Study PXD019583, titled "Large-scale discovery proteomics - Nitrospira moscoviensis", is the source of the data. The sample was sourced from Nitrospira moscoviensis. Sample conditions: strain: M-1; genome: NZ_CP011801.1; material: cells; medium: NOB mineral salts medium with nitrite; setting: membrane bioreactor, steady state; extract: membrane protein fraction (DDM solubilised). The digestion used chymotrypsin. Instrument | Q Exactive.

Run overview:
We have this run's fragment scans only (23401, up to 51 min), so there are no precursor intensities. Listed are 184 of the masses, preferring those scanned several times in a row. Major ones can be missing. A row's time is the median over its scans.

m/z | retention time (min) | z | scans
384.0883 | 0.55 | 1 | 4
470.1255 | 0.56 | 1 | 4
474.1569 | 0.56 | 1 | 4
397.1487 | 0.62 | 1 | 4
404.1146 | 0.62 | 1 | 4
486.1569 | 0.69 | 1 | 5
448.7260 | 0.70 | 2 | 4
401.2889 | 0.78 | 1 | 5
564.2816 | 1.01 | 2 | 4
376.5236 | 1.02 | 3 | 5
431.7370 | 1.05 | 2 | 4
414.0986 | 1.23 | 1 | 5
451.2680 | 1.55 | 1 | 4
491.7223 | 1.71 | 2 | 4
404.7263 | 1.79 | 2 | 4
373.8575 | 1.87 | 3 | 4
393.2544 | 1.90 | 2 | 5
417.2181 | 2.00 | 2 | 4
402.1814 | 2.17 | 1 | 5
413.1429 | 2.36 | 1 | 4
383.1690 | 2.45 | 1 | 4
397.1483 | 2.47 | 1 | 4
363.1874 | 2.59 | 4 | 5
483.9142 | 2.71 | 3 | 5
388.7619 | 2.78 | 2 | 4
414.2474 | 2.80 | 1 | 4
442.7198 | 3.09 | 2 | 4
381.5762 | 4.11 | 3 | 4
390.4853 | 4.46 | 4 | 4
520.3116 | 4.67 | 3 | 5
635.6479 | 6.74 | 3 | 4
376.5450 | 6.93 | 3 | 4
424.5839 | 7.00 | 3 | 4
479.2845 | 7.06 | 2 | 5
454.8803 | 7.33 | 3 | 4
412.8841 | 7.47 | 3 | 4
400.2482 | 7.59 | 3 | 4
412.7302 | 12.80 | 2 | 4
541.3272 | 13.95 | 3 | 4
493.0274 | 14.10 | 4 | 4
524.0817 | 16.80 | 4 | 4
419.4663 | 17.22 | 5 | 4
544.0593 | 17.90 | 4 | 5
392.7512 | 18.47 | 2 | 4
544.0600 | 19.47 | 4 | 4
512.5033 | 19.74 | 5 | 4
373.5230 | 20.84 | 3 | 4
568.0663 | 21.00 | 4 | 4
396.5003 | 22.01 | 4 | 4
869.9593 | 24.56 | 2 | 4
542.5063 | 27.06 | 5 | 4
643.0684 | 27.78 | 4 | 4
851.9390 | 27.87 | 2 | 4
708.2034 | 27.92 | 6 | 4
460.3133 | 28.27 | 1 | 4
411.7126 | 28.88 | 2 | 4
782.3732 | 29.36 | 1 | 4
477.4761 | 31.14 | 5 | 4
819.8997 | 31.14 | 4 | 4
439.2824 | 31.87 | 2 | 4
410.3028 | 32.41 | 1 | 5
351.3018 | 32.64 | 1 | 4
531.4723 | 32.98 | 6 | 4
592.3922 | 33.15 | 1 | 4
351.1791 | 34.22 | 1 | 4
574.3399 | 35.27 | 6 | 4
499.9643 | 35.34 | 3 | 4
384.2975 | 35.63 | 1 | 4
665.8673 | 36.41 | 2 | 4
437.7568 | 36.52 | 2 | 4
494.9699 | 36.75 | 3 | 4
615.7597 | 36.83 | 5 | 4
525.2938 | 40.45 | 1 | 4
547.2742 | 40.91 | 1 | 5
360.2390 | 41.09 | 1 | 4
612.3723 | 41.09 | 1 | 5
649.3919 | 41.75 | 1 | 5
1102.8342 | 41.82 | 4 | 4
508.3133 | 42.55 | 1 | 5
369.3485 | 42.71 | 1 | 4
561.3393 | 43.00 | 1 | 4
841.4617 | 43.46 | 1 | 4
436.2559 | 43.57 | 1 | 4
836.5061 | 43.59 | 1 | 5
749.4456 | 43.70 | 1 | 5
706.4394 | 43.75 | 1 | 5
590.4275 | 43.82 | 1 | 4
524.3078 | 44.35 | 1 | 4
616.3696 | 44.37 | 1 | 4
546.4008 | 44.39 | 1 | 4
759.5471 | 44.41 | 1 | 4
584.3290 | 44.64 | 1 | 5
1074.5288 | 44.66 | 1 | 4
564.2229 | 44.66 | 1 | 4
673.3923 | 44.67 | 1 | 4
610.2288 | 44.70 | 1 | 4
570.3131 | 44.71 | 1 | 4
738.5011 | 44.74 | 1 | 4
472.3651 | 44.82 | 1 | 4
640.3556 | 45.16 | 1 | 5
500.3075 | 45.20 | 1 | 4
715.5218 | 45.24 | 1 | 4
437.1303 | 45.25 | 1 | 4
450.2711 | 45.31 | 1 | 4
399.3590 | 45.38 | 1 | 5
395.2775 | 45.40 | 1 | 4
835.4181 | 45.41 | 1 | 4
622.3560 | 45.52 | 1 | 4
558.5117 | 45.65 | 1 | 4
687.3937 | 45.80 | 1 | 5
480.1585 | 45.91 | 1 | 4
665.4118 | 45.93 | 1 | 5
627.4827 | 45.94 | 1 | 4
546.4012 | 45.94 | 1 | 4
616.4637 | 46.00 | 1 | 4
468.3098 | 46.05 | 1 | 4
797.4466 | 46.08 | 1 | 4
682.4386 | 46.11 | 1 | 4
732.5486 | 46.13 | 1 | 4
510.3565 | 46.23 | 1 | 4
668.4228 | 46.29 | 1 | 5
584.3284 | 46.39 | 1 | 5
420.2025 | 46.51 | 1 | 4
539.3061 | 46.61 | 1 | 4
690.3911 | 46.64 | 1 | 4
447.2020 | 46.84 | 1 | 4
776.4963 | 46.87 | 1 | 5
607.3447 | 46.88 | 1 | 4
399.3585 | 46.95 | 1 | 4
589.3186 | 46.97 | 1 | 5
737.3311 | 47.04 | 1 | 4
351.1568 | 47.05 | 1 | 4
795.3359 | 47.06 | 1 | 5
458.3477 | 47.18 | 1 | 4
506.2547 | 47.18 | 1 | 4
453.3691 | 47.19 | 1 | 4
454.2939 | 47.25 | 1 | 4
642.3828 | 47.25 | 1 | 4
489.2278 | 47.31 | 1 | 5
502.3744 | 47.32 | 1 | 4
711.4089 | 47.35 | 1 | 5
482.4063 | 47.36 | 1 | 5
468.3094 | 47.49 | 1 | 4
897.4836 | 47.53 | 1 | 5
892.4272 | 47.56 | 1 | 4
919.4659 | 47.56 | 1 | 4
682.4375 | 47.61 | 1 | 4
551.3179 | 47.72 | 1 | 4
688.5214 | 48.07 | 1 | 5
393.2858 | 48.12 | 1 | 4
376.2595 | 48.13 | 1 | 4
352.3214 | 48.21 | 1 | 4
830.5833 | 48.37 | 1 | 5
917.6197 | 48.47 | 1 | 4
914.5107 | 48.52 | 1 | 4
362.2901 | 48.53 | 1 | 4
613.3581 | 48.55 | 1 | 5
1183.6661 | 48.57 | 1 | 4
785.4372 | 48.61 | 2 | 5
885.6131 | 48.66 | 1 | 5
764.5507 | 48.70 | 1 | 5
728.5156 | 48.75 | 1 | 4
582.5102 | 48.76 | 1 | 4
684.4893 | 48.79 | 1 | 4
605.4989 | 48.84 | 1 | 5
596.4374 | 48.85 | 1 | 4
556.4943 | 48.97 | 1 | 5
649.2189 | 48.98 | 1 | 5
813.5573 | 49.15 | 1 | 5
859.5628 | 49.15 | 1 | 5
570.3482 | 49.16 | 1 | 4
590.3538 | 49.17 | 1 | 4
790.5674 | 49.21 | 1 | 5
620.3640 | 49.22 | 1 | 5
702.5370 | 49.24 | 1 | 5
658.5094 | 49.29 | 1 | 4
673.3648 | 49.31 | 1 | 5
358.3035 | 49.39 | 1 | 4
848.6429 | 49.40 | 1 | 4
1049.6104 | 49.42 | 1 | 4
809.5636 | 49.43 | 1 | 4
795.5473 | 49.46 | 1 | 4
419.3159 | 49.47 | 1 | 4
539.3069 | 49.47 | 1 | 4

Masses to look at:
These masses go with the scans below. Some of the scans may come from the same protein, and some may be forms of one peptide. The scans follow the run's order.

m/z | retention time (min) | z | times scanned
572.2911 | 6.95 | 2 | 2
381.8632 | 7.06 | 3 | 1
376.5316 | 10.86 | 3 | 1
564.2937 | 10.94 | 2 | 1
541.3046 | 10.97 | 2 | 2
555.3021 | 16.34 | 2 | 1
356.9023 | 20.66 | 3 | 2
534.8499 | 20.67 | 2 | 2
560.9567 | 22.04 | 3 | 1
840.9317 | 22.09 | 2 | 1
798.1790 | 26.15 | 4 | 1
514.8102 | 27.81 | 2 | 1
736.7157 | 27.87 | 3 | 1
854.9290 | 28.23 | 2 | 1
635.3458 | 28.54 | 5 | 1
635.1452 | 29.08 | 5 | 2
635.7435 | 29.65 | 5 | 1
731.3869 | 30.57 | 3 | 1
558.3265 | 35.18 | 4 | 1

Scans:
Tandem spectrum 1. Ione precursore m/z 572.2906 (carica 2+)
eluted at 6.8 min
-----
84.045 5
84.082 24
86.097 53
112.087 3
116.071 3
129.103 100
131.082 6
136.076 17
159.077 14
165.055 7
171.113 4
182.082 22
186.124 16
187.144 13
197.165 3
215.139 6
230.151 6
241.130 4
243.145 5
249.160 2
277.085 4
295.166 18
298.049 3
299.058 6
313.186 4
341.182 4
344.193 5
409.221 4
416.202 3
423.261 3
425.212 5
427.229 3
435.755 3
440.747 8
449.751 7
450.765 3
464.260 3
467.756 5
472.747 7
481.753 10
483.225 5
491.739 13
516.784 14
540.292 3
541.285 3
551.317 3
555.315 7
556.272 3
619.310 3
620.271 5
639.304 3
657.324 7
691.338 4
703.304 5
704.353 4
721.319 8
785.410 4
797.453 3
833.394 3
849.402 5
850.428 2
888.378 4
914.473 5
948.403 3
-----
Assignments:
* 182.082 = y1
* 295.166 = y2
* 423.261 = y3
* 159.077 = b2
* 344.193 = b4
* 620.271 = b6
* 721.319 = b7
* 425.212 = b8²⁺
* 481.753 = b9²⁺
* 427.229 = b5-CH4SO
* 556.272 = b6-CH4SO
* 657.324 = b7-CH4SO
* 703.304 = b7-H2O
* 416.202 = b8-H2O²⁺
* 472.747 = b9-H2O²⁺
* 131.082 = a2
* 540.292 = prec-CH4SO²⁺
* 243.145 = internal-GGK
* 84.045 = E-H2O immonium
* 84.082 = K-NH3 immonium
* 86.097 = L/I immonium
* 136.076 = Y immonium
Best match: TGGKM[Oxidation]ETKLY
Posterior probability: 99%
From: Large ribosomal subunit protein uL13 (rplM, A0A0K2GC42)

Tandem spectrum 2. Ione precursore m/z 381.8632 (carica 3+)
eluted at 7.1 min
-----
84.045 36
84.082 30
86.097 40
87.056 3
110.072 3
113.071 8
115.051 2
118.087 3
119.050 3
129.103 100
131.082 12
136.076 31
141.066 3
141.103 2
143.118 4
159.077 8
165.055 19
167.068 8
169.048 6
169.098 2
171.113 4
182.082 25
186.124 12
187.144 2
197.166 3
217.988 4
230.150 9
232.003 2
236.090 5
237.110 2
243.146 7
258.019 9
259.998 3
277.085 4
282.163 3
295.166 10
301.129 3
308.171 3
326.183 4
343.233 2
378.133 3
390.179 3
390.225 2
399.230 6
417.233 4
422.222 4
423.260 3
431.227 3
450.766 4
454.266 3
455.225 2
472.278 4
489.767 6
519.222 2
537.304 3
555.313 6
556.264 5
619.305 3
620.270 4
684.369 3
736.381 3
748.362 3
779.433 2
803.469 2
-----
The same neutral mass as scan 1, at another charge and at about the same time. Recurring here: that scan's b2, b6, y1, y2 and y3.
Assignments:
* 182.082 = y1
* 295.166 = y2
* 423.260 = y3
* 159.077 = b2
* 620.270 = b6
* 141.066 = b2-H2O
* 326.183 = b4-H2O
* 237.110 = b5-H2O²⁺
* 131.082 = a2
* 243.146 = internal-GGK
* 343.233 = internal-TKL
* 378.133 = internal-M[Oxidation]ET
* 390.179 = internal-GGKM[Oxidation]
* 472.278 = internal-ETKL
* 84.045 = E-H2O immonium
* 84.082 = K-NH3 immonium
* 86.097 = L/I immonium
* 136.076 = Y immonium
Best match: TGGKM[Oxidation]ETKLY
Posterior probability: 99%
From: Large ribosomal subunit protein uL13 (rplM, A0A0K2GC42)

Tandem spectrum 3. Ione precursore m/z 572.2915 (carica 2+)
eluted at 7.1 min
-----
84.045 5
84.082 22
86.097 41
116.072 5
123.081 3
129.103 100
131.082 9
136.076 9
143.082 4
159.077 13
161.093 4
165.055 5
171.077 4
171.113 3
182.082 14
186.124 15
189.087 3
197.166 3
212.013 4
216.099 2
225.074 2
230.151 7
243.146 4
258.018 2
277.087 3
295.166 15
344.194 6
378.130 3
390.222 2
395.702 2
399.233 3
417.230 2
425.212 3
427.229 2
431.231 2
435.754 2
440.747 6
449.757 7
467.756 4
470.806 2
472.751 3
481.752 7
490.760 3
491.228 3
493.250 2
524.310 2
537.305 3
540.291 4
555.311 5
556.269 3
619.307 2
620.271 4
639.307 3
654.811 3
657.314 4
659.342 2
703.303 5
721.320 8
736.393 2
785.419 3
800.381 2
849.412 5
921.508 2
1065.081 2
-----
Same neutral mass as scan 2, in a different charge state and at about the same time. The peaks in common include that scan's b2, b6, y1 and y2.
Assignments:
* 182.082 = y1
* 295.166 = y2
* 524.310 = y4
* 800.381 = y6
* 493.250 = y8²⁺
* 159.077 = b2
* 216.099 = b3
* 344.194 = b4
* 491.228 = b5
* 620.271 = b6
* 721.320 = b7
* 849.412 = b8
* 425.212 = b8²⁺
* 481.752 = b9²⁺
* 736.393 = y6-CH4SO
* 921.508 = y8-CH4SO
* 427.229 = b5-CH4SO
* 556.269 = b6-CH4SO
* 703.303 = b7-H2O
* 785.419 = b8-CH4SO
* 472.751 = b9-H2O²⁺
* 131.082 = a2
* 540.291 = prec-CH4SO²⁺
* 243.146 = internal-GGK
* 84.045 = E-H2O immonium
* 84.082 = K-NH3 immonium
* 86.097 = L/I immonium
* 136.076 = Y immonium
Best match: TGGKM[Oxidation]ETKLY
Posterior probability: 99%
From: Large ribosomal subunit protein uL13 (rplM, A0A0K2GC42)

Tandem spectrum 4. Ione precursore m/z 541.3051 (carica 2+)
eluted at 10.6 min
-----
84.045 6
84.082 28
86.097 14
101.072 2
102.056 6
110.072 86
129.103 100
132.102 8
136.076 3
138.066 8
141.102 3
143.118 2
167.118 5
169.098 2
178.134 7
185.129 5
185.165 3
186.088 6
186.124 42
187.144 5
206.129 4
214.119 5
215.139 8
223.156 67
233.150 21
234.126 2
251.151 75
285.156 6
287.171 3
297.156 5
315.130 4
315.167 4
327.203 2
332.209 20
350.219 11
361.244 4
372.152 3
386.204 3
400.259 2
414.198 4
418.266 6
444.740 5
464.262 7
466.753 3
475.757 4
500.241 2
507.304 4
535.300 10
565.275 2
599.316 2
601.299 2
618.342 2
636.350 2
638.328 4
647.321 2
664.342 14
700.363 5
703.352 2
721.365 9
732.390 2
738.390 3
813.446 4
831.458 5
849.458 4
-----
Assignments:
* 132.102 = y1
* 233.150 = y2
* 361.244 = y3
* 418.266 = y4
* 618.342 = y6
* 732.390 = y7
* 831.458 = y8
* 251.151 = b2
* 350.219 = b3
* 464.262 = b4
* 535.300 = b5
* 664.342 = b6
* 721.365 = b7
* 849.458 = b8
* 475.757 = b9²⁺
* 215.139 = y2-H2O
* 400.259 = y4-H2O
* 813.446 = y8-H2O
* 332.209 = b3-H2O
* 647.321 = b6-NH3
* 703.352 = b7-H2O
* 466.753 = b9-H2O²⁺
* 223.156 = a2
* 507.304 = a5
* 636.350 = a6
* 186.088 = internal-NA
* 186.124 = internal-GK
* 214.119 = internal-VN
* 285.156 = internal-VNA
* 287.171 = internal-GKT
* 297.156 = internal-EGK-H2O
* 315.130 = internal-NAE
* 315.167 = internal-EGK
* 327.203 = internal-LVN
* 372.152 = internal-NAEG
* 386.204 = internal-AEGK
* 414.198 = internal-VNAE
* 84.045 = E-H2O immonium
* 84.082 = K-NH3 immonium
* 86.097 = L/I immonium
* 102.056 = E immonium
* 110.072 = H immonium
Best match: HLVNAEGKTL
Posterior probability: 99%
From: Large ribosomal subunit protein uL13 (rplM, A0A0K2GC42)

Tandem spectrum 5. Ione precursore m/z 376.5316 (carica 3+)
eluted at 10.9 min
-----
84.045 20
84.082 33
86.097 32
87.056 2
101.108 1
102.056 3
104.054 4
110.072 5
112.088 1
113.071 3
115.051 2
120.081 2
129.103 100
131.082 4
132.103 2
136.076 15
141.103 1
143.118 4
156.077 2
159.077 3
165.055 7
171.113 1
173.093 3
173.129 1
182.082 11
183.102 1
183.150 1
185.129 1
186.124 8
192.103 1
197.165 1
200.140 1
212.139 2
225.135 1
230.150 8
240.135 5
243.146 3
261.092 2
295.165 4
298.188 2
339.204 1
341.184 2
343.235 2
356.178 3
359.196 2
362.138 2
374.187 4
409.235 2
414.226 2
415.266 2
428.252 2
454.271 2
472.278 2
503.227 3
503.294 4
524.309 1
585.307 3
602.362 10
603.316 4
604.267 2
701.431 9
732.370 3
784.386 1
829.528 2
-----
Relative to scan 1, this peptide measures about 15.99 Da lighter. Recurring here: scan 1's b2, y1 and y2. Shifted by that mass: that scan's b6 to 604.267.
Assignments:
* 182.082 = y1
* 295.165 = y2
* 524.309 = y4
* 784.386 = y6
* 159.077 = b2
* 604.267 = b6
* 131.082 = a2
* 243.146 = internal-GGK
* 341.184 = internal-ETK-H2O
* 343.235 = internal-TKL
* 359.196 = internal-ETK
* 362.138 = internal-MET
* 374.187 = internal-GGKM
* 472.278 = internal-ETKL
* 84.045 = E-H2O immonium
* 84.082 = K-NH3 immonium
* 86.097 = L/I immonium
* 101.108 = K immonium
* 102.056 = E immonium
* 104.054 = M immonium
* 136.076 = Y immonium
Best match: TGGKMETKLY
Posterior probability: 99%
From: Large ribosomal subunit protein uL13 (rplM, A0A0K2GC42)

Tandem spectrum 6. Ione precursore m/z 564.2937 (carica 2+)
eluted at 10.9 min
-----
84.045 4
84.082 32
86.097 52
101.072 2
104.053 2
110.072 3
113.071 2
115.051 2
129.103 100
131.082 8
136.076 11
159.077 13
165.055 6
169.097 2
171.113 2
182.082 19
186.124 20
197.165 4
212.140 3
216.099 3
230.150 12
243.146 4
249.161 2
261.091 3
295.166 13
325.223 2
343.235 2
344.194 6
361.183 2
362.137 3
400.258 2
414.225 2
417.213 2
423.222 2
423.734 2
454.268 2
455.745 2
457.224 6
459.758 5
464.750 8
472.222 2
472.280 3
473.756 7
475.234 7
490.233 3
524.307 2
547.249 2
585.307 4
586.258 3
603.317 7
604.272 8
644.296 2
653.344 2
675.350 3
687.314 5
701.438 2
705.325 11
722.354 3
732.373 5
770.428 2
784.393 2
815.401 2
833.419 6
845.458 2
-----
The same neutral mass as scan 5, in a different charge state and at about the same time. Recurring here: scan 5's b2, b6, y1, y2, y4 and y6.
Assignments:
* 182.082 = y1
* 295.166 = y2
* 524.307 = y4
* 784.393 = y6
* 159.077 = b2
* 216.099 = b3
* 344.194 = b4
* 475.234 = b5
* 604.272 = b6
* 705.325 = b7
* 833.419 = b8
* 417.213 = b8²⁺
* 473.756 = b9²⁺
* 457.224 = b5-H2O
* 687.314 = b7-H2O
* 464.750 = b9-H2O²⁺
* 131.082 = a2
* 115.051 = internal-GG
* 186.124 = internal-GK
* 212.140 = internal-TK-H2O
* 230.150 = internal-TK
* 243.146 = internal-GGK
* 261.091 = internal-ME
* 325.223 = internal-TKL-H2O
* 343.235 = internal-TKL
* 362.137 = internal-MET
* 472.280 = internal-ETKL
* 490.233 = internal-KMET
* 84.045 = E-H2O immonium
* 84.082 = K-NH3 immonium
* 86.097 = L/I immonium
* 104.053 = M immonium
* 136.076 = Y immonium
Best match: TGGKMETKLY
Posterior probability: 99%
From: Large ribosomal subunit protein uL13 (rplM, A0A0K2GC42)

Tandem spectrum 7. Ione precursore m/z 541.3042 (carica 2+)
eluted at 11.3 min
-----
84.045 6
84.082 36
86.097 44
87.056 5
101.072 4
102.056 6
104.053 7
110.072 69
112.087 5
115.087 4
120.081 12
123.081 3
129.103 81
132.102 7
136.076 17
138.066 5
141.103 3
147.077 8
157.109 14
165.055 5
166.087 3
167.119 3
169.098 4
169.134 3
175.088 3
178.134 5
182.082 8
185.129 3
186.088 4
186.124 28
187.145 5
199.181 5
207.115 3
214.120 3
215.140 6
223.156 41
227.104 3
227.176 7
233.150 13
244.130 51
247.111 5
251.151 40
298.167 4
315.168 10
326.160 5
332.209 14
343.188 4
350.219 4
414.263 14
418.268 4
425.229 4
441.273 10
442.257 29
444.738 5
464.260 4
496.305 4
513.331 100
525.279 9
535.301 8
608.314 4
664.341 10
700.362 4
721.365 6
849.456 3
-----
The same precursor as scan 4. Shared peaks include that scan's b4, b5, b6, b7, b8, y1, y2 and y4.
Assignments:
* 132.102 = y1
* 233.150 = y2
* 418.268 = y4
* 251.151 = b2
* 350.219 = b3
* 464.260 = b4
* 535.301 = b5
* 664.341 = b6
* 721.365 = b7
* 849.456 = b8
* 425.229 = b8²⁺
* 215.140 = y2-H2O
* 332.209 = b3-H2O
* 223.156 = a2
* 315.168 = internal-EGK
* 84.045 = E-H2O immonium
* 84.082 = K-NH3 immonium
* 86.097 = L/I immonium
* 87.056 = N immonium
* 102.056 = E immonium
* 110.072 = H immonium
Best match: HLVNAEGKTL
Posterior probability: 99%
From: Large ribosomal subunit protein uL13 (rplM, A0A0K2GC42)

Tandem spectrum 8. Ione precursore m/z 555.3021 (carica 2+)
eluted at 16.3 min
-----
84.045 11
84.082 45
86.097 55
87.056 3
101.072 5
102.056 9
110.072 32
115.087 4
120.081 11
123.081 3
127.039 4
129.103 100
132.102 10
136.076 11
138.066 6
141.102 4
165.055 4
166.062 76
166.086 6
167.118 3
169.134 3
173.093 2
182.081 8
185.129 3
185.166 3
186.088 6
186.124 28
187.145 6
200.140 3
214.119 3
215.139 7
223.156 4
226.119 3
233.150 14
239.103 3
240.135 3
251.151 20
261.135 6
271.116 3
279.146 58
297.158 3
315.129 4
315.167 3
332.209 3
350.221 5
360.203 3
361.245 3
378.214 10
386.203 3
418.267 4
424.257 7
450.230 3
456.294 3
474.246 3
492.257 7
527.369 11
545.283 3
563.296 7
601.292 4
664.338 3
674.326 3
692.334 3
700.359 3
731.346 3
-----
Against scan 4, this peptide measures about 27.99 Da heavier. The peaks in common include that scan's y1, y2, y3 and y4. Moved by the same mass: that scan's b2 to 279.146, b3 to 378.214, b4 to 492.257, b5 to 563.296, b6 to 692.334.
Assignments:
* 132.102 = y1
* 233.150 = y2
* 361.245 = y3
* 418.267 = y4
* 166.062 = b1
* 279.146 = b2
* 378.214 = b3
* 492.257 = b4
* 563.296 = b5
* 692.334 = b6
* 215.139 = y2-H2O
* 261.135 = b2-H2O
* 360.203 = b3-H2O
* 474.246 = b4-H2O
* 545.283 = b5-H2O
* 674.326 = b6-H2O
* 731.346 = b7-H2O
* 138.066 = a1
* 251.151 = a2
* 350.221 = a3
* 664.338 = a6
* 186.088 = internal-NA
* 186.124 = internal-GK
* 214.119 = internal-VN
* 297.158 = internal-EGK-H2O
* 315.129 = internal-NAE
* 315.167 = internal-EGK
* 386.203 = internal-AEGK
* 84.045 = E-H2O immonium
* 84.082 = K-NH3 immonium
* 86.097 = L/I immonium
* 87.056 = N immonium
* 102.056 = E immonium
* 110.072 = H immonium
Best match: [Formyl]-HLVNAEGKTL
Posterior probability: 90%
From: Large ribosomal subunit protein uL13 (rplM, A0A0K2GC42)

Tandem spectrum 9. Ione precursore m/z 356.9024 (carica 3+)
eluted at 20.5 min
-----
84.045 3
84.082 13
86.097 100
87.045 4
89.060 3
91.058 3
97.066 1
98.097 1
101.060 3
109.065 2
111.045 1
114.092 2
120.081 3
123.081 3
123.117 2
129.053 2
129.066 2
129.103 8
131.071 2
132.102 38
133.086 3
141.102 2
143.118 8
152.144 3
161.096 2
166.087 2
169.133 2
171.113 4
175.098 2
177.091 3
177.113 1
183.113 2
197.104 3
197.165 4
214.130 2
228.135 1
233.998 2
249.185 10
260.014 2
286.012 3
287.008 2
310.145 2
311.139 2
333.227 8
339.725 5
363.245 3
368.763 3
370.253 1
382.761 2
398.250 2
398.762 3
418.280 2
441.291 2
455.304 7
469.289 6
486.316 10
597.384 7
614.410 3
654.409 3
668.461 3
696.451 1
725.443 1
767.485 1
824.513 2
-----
Assignments:
* 132.102 = y1
* 214.130 = b2
* 398.250 = b4
* 469.289 = b5
* 597.384 = b6
* 696.451 = b7
* 767.485 = b8
* 824.513 = b9
* 114.092 = y1-H2O
* 197.104 = b2-NH3
* 339.725 = b7-H2O²⁺
* 441.291 = a5
* 668.461 = a7
* 129.066 = internal-AG
* 143.118 = internal-VA-CO
* 171.113 = internal-VA
* 228.135 = internal-VAG
* 84.082 = K-NH3 immonium
* 86.097 = L/I immonium
Best match: GRLAAKVAGIL
Posterior probability: 99%
From: Large ribosomal subunit protein uL13 (rplM, A0A0K2GC42)

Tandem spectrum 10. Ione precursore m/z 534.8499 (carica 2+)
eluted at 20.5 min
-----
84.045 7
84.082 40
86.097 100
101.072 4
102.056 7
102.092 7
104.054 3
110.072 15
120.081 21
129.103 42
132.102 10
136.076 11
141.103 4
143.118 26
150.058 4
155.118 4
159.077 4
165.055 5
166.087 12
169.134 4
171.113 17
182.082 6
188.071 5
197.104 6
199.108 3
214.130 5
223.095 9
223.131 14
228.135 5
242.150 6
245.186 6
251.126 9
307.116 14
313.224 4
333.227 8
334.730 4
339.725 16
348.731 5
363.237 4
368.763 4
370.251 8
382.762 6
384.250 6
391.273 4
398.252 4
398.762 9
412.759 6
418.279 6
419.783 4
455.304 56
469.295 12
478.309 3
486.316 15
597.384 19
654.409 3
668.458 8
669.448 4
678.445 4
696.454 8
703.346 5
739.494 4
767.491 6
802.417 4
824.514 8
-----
Same neutral mass as scan 9, in a different charge state and at about the same time. Recurring here: that scan's b2, b4, b5, b6, b7, b8, b9 and y1.
Assignments:
* 132.102 = y1
* 245.186 = y2
* 214.130 = b2
* 398.252 = b4
* 469.295 = b5
* 597.384 = b6
* 696.454 = b7
* 348.731 = b7²⁺
* 767.491 = b8
* 384.250 = b8²⁺
* 824.514 = b9
* 412.759 = b9²⁺
* 363.237 = y8-NH3²⁺
* 197.104 = b2-NH3
* 678.445 = b7-H2O
* 339.725 = b7-H2O²⁺
* 668.458 = a7
* 739.494 = a8
* 228.135 = internal-VAG
* 242.150 = internal-AGI
* 84.082 = K-NH3 immonium
* 86.097 = L/I immonium
Best match: GRLAAKVAGIL
Posterior probability: 99%
From: Large ribosomal subunit protein uL13 (rplM, A0A0K2GC42)

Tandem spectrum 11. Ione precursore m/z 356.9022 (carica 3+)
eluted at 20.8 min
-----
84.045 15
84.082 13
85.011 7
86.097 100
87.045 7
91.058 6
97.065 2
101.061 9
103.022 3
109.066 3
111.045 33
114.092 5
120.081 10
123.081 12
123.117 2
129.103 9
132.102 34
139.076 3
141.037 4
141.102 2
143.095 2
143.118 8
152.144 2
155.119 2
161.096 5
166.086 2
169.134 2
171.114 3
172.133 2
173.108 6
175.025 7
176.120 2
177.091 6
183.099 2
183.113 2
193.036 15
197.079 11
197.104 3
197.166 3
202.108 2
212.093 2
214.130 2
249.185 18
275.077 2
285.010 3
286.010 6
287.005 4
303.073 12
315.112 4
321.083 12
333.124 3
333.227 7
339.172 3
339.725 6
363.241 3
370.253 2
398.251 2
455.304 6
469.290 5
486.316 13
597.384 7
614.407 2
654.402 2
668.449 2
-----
The same neutral mass as scan 10, in a different charge state and at about the same time. Shared peaks include scan 10's b2, b4, b5, b6 and y1.
Assignments:
* 132.102 = y1
* 214.130 = b2
* 398.251 = b4
* 469.290 = b5
* 597.384 = b6
* 114.092 = y1-H2O
* 197.104 = b2-NH3
* 339.725 = b7-H2O²⁺
* 84.082 = K-NH3 immonium
* 86.097 = L/I immonium
Best match: GRLAAKVAGIL
Posterior probability: 90%
From: Large ribosomal subunit protein uL13 (rplM, A0A0K2GC42)

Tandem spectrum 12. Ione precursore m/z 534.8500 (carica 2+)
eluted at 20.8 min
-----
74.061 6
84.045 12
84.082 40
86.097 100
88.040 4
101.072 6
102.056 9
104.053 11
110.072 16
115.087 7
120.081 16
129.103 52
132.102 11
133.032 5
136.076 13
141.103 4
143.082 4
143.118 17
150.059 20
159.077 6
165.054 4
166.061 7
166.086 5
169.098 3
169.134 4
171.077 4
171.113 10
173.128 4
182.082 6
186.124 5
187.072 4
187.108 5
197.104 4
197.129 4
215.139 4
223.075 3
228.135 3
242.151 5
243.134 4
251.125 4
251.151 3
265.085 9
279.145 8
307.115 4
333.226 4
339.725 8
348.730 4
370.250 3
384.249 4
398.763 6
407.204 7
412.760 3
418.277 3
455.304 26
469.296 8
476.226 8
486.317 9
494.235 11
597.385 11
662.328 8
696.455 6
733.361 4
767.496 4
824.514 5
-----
Same neutral mass as scan 9, at another charge and at about the same time. Recurring here: that scan's b6, b7, b8, b9 and y1.
Assignments:
* 132.102 = y1
* 597.385 = b6
* 696.455 = b7
* 348.730 = b7²⁺
* 767.496 = b8
* 384.249 = b8²⁺
* 824.514 = b9
* 412.760 = b9²⁺
* 197.104 = b2-NH3
* 339.725 = b7-H2O²⁺
* 228.135 = internal-VAG
* 242.151 = internal-AGI
* 84.082 = K-NH3 immonium
* 86.097 = L/I immonium
Best match: GRLAAKVAGIL
Posterior probability: 90%
From: Large ribosomal subunit protein uL13 (rplM, A0A0K2GC42)

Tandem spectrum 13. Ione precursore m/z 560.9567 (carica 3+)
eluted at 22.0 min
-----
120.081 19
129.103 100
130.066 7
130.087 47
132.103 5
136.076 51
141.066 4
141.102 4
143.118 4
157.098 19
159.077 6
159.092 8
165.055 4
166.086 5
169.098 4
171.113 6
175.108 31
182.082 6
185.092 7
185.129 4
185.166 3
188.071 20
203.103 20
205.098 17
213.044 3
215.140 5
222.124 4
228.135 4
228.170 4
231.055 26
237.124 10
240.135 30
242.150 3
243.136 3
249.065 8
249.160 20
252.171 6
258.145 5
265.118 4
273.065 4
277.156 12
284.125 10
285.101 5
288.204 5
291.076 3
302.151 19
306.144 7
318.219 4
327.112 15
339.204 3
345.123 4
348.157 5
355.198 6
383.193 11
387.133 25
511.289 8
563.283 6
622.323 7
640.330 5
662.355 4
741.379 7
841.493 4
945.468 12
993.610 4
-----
Assignments:
* 205.098 = y1
* 306.144 = y2
* 563.283 = y4
* 662.355 = y5
* 945.468 = y8
* 203.103 = b2
* 185.092 = b2-H2O
* 348.157 = b3-H2O
* 175.108 = a2
* 284.125 = internal-PAD
* 355.198 = internal-EKP
* 383.193 = internal-PADV
* 511.289 = internal-PADVK
* 640.330 = internal-PADVKE
* 136.076 = Y immonium
* 159.092 = W immonium
Best match: TTYLEKPADVKETW
Posterior probability: 90%
From: Large ribosomal subunit protein uL13 (rplM, A0A0K2GC42)

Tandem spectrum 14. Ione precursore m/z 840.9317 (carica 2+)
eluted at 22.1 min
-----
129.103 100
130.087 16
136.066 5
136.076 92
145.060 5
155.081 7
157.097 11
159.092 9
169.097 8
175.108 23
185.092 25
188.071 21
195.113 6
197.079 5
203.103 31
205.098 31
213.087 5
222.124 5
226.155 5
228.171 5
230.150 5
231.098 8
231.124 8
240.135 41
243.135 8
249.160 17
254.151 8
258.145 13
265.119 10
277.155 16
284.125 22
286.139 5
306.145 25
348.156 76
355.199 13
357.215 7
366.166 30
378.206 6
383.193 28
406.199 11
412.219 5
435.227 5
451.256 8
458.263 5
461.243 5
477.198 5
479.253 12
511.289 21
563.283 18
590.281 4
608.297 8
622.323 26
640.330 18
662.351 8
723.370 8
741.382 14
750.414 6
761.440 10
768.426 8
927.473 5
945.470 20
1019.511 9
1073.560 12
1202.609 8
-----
Same neutral mass as scan 13, in a different charge state and at about the same time. The peaks in common include scan 13's b2, y1, y2, y4, y5 and y8.
Assignments:
* 205.098 = y1
* 306.145 = y2
* 563.283 = y4
* 662.351 = y5
* 945.470 = y8
* 1073.560 = y9
* 1202.609 = y10
* 203.103 = b2
* 366.166 = b3
* 479.253 = b4
* 608.297 = b5
* 1019.511 = b9
* 185.092 = b2-H2O
* 348.156 = b3-H2O
* 461.243 = b4-H2O
* 590.281 = b5-H2O
* 175.108 = a2
* 451.256 = a4
* 169.097 = internal-PA
* 213.087 = internal-ET-H2O
* 226.155 = internal-KP
* 228.171 = internal-VK
* 230.150 = internal-EK-CO
* 231.098 = internal-ET
* 240.135 = internal-EK-H2O
* 243.135 = internal-LE
* 249.160 = internal-YL-CO
* 258.145 = internal-EK
* 265.119 = internal-TY
* 277.155 = internal-YL
* 284.125 = internal-PAD
* 286.139 = internal-ADV
* 355.199 = internal-EKP
* 357.215 = internal-VKE
* 378.206 = internal-TYL
* 383.193 = internal-PADV
* 406.199 = internal-YLE
* 412.219 = internal-KPAD
* 458.263 = internal-VKET
* 511.289 = internal-PADVK
* 640.330 = internal-PADVKE
* 136.076 = Y immonium
* 159.092 = W immonium
Best match: TTYLEKPADVKETW
Posterior probability: 99%
From: Large ribosomal subunit protein uL13 (rplM, A0A0K2GC42)

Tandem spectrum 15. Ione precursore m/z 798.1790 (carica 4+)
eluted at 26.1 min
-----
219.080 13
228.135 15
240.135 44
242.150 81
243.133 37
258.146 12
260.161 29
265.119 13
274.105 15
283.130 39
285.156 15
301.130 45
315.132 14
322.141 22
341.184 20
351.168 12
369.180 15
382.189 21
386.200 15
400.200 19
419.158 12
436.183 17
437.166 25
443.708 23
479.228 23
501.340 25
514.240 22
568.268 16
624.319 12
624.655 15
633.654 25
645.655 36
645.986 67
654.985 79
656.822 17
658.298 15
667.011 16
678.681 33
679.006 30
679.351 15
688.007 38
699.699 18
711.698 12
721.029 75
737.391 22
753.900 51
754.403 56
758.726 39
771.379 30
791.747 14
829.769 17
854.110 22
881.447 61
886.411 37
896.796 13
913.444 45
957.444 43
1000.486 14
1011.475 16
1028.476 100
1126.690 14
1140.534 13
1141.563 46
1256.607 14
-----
Assignments:
* 260.161 = y2
* 501.340 = y4
* 1126.690 = y10
* 753.900 = b13²⁺
* 913.444 = b16²⁺
* 654.985 = b17³⁺
* 688.007 = b18³⁺
* 721.029 = b19³⁺
* 758.726 = b20³⁺
* 791.747 = b21³⁺
* 829.769 = b22³⁺
* 242.150 = y2-H2O
* 243.133 = y2-NH3
* 285.156 = internal-VNA
* 315.132 = internal-NAE
* 419.158 = internal-VDM[Oxidation]G
* 754.403 = b13²⁺ 13C
Best match: RGKHRPTFTPNVDM[Oxidation]GDHVVIVNAEKIQL picked at isotope +2
Posterior probability: 90%
From: Large ribosomal subunit protein uL13 (rplM, A0A0K2GC42)

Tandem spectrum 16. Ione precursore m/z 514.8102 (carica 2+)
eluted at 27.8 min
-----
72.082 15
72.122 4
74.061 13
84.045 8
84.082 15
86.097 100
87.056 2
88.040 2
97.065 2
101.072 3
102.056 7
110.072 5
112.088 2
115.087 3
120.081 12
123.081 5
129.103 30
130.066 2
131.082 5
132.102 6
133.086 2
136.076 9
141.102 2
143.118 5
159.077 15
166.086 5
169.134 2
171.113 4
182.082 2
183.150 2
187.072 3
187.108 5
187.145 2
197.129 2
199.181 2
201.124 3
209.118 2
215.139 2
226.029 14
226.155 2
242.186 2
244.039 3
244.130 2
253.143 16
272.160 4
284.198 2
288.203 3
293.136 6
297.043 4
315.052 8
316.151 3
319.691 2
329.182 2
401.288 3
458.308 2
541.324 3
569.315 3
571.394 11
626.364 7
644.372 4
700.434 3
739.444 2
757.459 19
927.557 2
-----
Assignments:
* 132.102 = y1
* 288.203 = y2
* 401.288 = y3
* 571.394 = y5
* 700.434 = y6
* 757.459 = y7
* 927.557 = y9
* 159.077 = b2
* 272.160 = b3
* 329.182 = b4
* 739.444 = y7-H2O
* 74.061 = a1
* 131.082 = a2
* 143.118 = internal-GL-CO
* 171.113 = internal-GL
* 187.072 = internal-GE
* 284.198 = internal-GII
* 84.045 = E-H2O immonium
* 86.097 = L/I immonium
* 102.056 = E immonium
* 112.088 = R-NH3 immonium
Best match: TGLGEGIIRL
Posterior probability: 99%
From: Isoaspartyl peptidase (iaaA, A0A0K2GJH6)

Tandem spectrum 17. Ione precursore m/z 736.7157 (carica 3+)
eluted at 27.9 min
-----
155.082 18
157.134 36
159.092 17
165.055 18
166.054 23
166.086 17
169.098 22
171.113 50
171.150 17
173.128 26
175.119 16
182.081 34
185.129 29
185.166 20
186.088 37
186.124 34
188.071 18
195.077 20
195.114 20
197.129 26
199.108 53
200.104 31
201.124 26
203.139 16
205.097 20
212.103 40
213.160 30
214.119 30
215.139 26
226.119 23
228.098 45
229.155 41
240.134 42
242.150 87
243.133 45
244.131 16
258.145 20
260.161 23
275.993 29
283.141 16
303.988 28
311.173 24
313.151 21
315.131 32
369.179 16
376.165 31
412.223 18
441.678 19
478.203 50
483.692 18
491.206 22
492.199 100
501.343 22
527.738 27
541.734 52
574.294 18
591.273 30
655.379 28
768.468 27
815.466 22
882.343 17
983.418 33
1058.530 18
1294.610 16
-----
Assignments:
* 260.161 = y2
* 501.343 = y4
* 815.466 = y7
* 199.108 = b2
* 313.151 = b3
* 412.223 = b4
* 492.199 = b9²⁺
* 541.734 = b10²⁺
* 591.273 = b11²⁺
* 1294.610 = b12
* 242.150 = y2-H2O
* 243.133 = y2-NH3
* 483.692 = b9-NH3²⁺
* 171.113 = a2
* 311.173 = internal-PNV
* 315.131 = internal-NAE
Best match: TPNVDM[Oxidation]GDHVVIVNAEKIQL
Posterior probability: 99%
From: Large ribosomal subunit protein uL13 (rplM, A0A0K2GC42)

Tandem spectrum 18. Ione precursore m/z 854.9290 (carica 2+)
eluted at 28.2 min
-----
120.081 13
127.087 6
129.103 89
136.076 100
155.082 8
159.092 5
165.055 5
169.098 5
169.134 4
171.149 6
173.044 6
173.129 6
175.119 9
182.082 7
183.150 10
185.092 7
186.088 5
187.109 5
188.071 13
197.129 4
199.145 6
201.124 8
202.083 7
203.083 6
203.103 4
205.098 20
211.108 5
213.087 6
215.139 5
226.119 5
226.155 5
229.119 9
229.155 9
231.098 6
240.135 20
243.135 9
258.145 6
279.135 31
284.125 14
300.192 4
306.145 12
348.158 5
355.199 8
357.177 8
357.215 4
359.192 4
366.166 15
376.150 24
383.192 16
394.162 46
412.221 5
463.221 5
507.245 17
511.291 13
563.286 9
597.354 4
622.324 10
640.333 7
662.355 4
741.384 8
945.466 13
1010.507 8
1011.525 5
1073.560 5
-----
Compared with scan 14, the neutral mass is about 27.99 Da heavier. Shared peaks include that scan's y1, y2, y4, y5, y8 and y9. Shifted by that mass: scan 14's b2 to 231.098, b3 to 394.162, b4 to 507.245.
Assignments:
* 205.098 = y1
* 306.145 = y2
* 563.286 = y4
* 662.355 = y5
* 945.466 = y8
* 1073.560 = y9
* 231.098 = b2
* 394.162 = b3
* 507.245 = b4
* 213.087 = b2-H2O
* 376.150 = b3-H2O
* 203.103 = a2
* 366.166 = a3
* 284.125 = internal-PAD
* 355.199 = internal-EKP
* 357.215 = internal-VKE
* 359.192 = internal-KET
* 383.192 = internal-PADV
* 412.221 = internal-KPAD
* 511.291 = internal-PADVK
* 640.333 = internal-PADVKE
* 136.076 = Y immonium
* 159.092 = W immonium
Best match: [Formyl]-TTYLEKPADVKETW
Posterior probability: 90%
From: Large ribosomal subunit protein uL13 (rplM, A0A0K2GC42)

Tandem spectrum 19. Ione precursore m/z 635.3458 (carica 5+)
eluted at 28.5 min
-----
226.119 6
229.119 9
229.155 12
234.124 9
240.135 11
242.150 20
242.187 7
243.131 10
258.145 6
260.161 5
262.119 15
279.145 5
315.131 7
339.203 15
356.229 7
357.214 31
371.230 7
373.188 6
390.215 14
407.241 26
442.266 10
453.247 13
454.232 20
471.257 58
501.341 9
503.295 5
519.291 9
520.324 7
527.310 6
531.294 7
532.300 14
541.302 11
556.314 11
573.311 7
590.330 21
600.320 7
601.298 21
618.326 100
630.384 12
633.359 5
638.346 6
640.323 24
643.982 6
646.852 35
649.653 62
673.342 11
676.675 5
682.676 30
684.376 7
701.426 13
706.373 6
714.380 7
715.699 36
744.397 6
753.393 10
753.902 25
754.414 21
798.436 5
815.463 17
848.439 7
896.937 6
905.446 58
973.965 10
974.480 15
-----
Assignments:
* 260.161 = y2
* 501.341 = y4
* 630.384 = y5
* 701.426 = y6
* 815.463 = y7
* 541.302 = b9²⁺
* 646.852 = b11²⁺
* 753.902 = b13²⁺
* 905.446 = b16²⁺
* 649.653 = b17³⁺
* 682.676 = b18³⁺
* 715.699 = b19³⁺
* 753.393 = b20³⁺
* 242.150 = y2-H2O
* 243.131 = y2-NH3
* 798.436 = y7-NH3
* 532.300 = b9-H2O²⁺
* 638.346 = b11-NH3²⁺
* 896.937 = b16-NH3²⁺
* 315.131 = internal-NAE
* 371.230 = internal-EKI
* 442.266 = internal-AEKI
Best match: RGKHRPTFTPNVDMGDHVVIVNAEKIQL picked at isotope +1
Posterior probability: 90%
From: Large ribosomal subunit protein uL13 (rplM, A0A0K2GC42)

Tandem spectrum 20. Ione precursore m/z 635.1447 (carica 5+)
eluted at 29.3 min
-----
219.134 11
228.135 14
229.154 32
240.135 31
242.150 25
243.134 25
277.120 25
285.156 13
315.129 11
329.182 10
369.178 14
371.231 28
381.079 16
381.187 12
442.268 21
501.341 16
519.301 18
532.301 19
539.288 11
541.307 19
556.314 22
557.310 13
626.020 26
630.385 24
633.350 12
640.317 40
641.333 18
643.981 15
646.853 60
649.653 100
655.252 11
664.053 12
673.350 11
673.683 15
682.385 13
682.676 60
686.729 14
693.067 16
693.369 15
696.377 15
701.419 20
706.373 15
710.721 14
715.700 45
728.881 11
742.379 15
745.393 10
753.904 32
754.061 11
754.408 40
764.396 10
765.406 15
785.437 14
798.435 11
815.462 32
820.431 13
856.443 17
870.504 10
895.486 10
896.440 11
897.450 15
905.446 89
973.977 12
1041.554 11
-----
Against scan 17, the neutral mass is about 963.56 Da heavier. Shared peaks include that scan's y4 and y7. Shifted by that mass, divided by the ion's charge: that scan's b9²⁺ to 973.977 (b17²⁺ here).
Assignments:
* 501.341 = y4
* 630.385 = y5
* 701.419 = y6
* 815.462 = y7
* 541.307 = b9²⁺
* 646.853 = b11²⁺
* 753.904 = b13²⁺
* 905.446 = b16²⁺
* 973.977 = b17²⁺
* 649.653 = b17³⁺
* 682.676 = b18³⁺
* 715.700 = b19³⁺
* 242.150 = y2-H2O
* 243.134 = y2-NH3
* 798.435 = y7-NH3
* 532.301 = b9-H2O²⁺
* 745.393 = b13-NH3²⁺
* 896.440 = b16-H2O²⁺
* 285.156 = internal-VNA
* 315.129 = internal-NAE
* 329.182 = internal-AEK
* 371.231 = internal-EKI
* 442.268 = internal-AEKI
* 754.408 = b13²⁺ 13C
Best match: RGKHRPTFTPNVDMGDHVVIVNAEKIQL
Posterior probability: 90%
From: Large ribosomal subunit protein uL13 (rplM, A0A0K2GC42)

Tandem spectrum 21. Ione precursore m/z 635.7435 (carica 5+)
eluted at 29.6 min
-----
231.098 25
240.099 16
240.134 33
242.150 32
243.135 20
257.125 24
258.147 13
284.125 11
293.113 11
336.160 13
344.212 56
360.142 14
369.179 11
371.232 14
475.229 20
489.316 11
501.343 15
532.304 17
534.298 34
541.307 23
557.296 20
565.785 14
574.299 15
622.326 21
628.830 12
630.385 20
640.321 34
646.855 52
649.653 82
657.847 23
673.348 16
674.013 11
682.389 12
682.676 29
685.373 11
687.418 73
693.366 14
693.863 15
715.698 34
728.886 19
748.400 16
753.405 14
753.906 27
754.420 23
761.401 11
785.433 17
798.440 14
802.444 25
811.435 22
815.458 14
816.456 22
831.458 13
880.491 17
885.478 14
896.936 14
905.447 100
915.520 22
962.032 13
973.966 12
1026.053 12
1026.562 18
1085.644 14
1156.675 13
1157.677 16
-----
Assignments:
* 501.343 = y4
* 630.385 = y5
* 816.456 = y7
* 915.520 = y8
* 541.307 = b9²⁺
* 646.855 = b11²⁺
* 753.906 = b13²⁺
* 905.447 = b16²⁺
* 973.966 = b17²⁺
* 649.653 = b17³⁺
* 682.676 = b18³⁺
* 715.698 = b19³⁺
* 753.405 = b20³⁺
* 242.150 = y2-H2O
* 243.135 = y2-NH3
* 798.440 = y7-H2O
* 532.304 = b9-H2O²⁺
* 896.936 = b16-NH3²⁺
* 371.232 = internal-EKI
Best match: RGKHRPTFTPNVDMGDHVVIVN[Deamidated]AEKIQL picked at isotope +2
Posterior probability: 90%
From: Large ribosomal subunit protein uL13 (rplM, A0A0K2GC42)

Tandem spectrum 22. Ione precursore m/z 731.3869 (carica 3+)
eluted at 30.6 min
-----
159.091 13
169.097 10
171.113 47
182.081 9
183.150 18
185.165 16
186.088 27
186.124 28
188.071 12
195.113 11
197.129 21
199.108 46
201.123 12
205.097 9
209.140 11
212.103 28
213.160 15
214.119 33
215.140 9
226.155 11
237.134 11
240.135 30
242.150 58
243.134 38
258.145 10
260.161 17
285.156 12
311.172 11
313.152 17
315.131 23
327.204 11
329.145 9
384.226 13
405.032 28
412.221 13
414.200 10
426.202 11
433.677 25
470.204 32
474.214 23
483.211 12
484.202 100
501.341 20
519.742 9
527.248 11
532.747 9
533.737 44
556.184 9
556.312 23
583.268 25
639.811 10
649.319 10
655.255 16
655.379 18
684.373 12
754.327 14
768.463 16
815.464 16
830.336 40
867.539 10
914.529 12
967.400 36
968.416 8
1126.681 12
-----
Against scan 17, the neutral mass is about 15.99 Da lighter. The peaks in common include scan 17's b2, b3, b4, y2, y4 and y7. Moved by the same mass, divided by the ion's charge: scan 17's b9²⁺ to 484.202, b10²⁺ to 533.737, b11²⁺ to 583.268.
Assignments:
* 260.161 = y2
* 501.341 = y4
* 815.464 = y7
* 914.529 = y8
* 1126.681 = y10
* 199.108 = b2
* 313.152 = b3
* 412.221 = b4
* 527.248 = b5
* 830.336 = b8
* 967.400 = b9
* 484.202 = b9²⁺
* 533.737 = b10²⁺
* 583.268 = b11²⁺
* 639.811 = b12²⁺
* 242.150 = y2-H2O
* 243.134 = y2-NH3
* 171.113 = a2
* 285.156 = a3
* 384.226 = a4
* 185.165 = internal-VI-CO
* 186.088 = internal-NA
* 186.124 = internal-NV-CO
* 209.140 = internal-HV-CO
* 212.103 = internal-PN
* 213.160 = internal-VI
* 214.119 = internal-NV
* 237.134 = internal-HV
* 240.135 = internal-EK-H2O
* 258.145 = internal-EK
* 311.172 = internal-PNV
* 315.131 = internal-NAE
* 327.204 = internal-IVN
* 329.145 = internal-NVD
* 414.200 = internal-VNAE
* 426.202 = internal-PNVD
Best match: TPNVDMGDHVVIVNAEKIQL
Posterior probability: 95%
From: Large ribosomal subunit protein uL13 (rplM, A0A0K2GC42)

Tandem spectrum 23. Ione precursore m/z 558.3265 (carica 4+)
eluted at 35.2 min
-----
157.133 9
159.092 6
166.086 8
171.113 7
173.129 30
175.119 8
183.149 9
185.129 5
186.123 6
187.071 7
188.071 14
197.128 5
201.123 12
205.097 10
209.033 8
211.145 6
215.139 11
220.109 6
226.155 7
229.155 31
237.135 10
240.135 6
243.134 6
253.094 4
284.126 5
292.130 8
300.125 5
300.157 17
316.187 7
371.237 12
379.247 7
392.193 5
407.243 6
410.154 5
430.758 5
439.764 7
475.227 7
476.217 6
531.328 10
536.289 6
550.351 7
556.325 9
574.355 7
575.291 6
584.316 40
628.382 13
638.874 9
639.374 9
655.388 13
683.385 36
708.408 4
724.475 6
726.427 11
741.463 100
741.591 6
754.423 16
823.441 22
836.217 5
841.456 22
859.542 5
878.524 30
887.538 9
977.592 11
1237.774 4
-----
Assignments:
* 531.328 = y5
* 741.463 = y7
* 371.237 = y7²⁺
* 878.524 = y8
* 439.764 = y8²⁺
* 977.592 = y9
* 574.355 = y11²⁺
* 638.874 = y12²⁺
* 584.316 = b6
* 683.385 = b7
* 754.423 = b8
* 841.456 = b9
* 430.758 = y8-H2O²⁺
* 823.441 = b9-H2O
* 201.123 = a2
* 556.325 = a6
* 655.388 = a7
* 726.427 = a8
* 171.113 = internal-AV
* 183.149 = internal-PI-CO
* 187.071 = internal-EG
* 197.128 = internal-IT-H2O
* 211.145 = internal-PI
* 215.139 = internal-IT
* 237.135 = internal-VH
* 243.134 = internal-IE
* 300.157 = internal-IEG
* 407.243 = internal-GIVH
* 639.374 = y12²⁺ 13C
Best match: DLRAGAVASIEGIVHPITAARL
Posterior probability: 90%
From: Isoaspartyl peptidase (iaaA, A0A0K2GJH6)

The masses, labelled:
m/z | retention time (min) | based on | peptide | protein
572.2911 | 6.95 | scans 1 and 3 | TGGKM[Oxidation]ETKLY | rplM
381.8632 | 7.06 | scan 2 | TGGKM[Oxidation]ETKLY | rplM
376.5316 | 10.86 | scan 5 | TGGKMETKLY | rplM
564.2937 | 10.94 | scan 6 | TGGKMETKLY | rplM
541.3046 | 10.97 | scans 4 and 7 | HLVNAEGKTL | rplM
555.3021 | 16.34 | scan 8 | [Formyl]-HLVNAEGKTL | rplM
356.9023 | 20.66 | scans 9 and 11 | GRLAAKVAGIL | rplM
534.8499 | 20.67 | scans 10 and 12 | GRLAAKVAGIL | rplM
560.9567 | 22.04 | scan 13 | TTYLEKPADVKETW | rplM
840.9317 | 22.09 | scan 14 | TTYLEKPADVKETW | rplM
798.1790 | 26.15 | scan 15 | RGKHRPTFTPNVDM[Oxidation]GDHVVIVNAEKIQL picked at isotope +2 | rplM
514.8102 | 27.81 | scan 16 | TGLGEGIIRL | iaaA
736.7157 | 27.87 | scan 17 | TPNVDM[Oxidation]GDHVVIVNAEKIQL | rplM
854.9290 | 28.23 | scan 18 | [Formyl]-TTYLEKPADVKETW | rplM
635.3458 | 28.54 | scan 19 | RGKHRPTFTPNVDMGDHVVIVNAEKIQL picked at isotope +1 | rplM
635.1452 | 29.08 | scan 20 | RGKHRPTFTPNVDMGDHVVIVNAEKIQL | rplM
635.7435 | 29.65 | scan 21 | RGKHRPTFTPNVDMGDHVVIVN[Deamidated]AEKIQL picked at isotope +2 | rplM
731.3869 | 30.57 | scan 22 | TPNVDMGDHVVIVNAEKIQL | rplM
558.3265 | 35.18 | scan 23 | DLRAGAVASIEGIVHPITAARL | iaaA

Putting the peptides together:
- Scans 1, 2, 3, 4, 5, 6, 7, 8, 9, 10, 11, 12, 13, 14, 15, 17, 18, 19, 20, 21 and 22: 6 peptides of Large ribosomal subunit protein uL13 (rplM, A0A0K2GC42). These scans cover residues 2-74 of its 142 residues.
- Scans 16 and 23: 2 peptides of Isoaspartyl peptidase (iaaA, A0A0K2GJH6). These scans cover residues 68-89 and 211-220 of its 293 residues.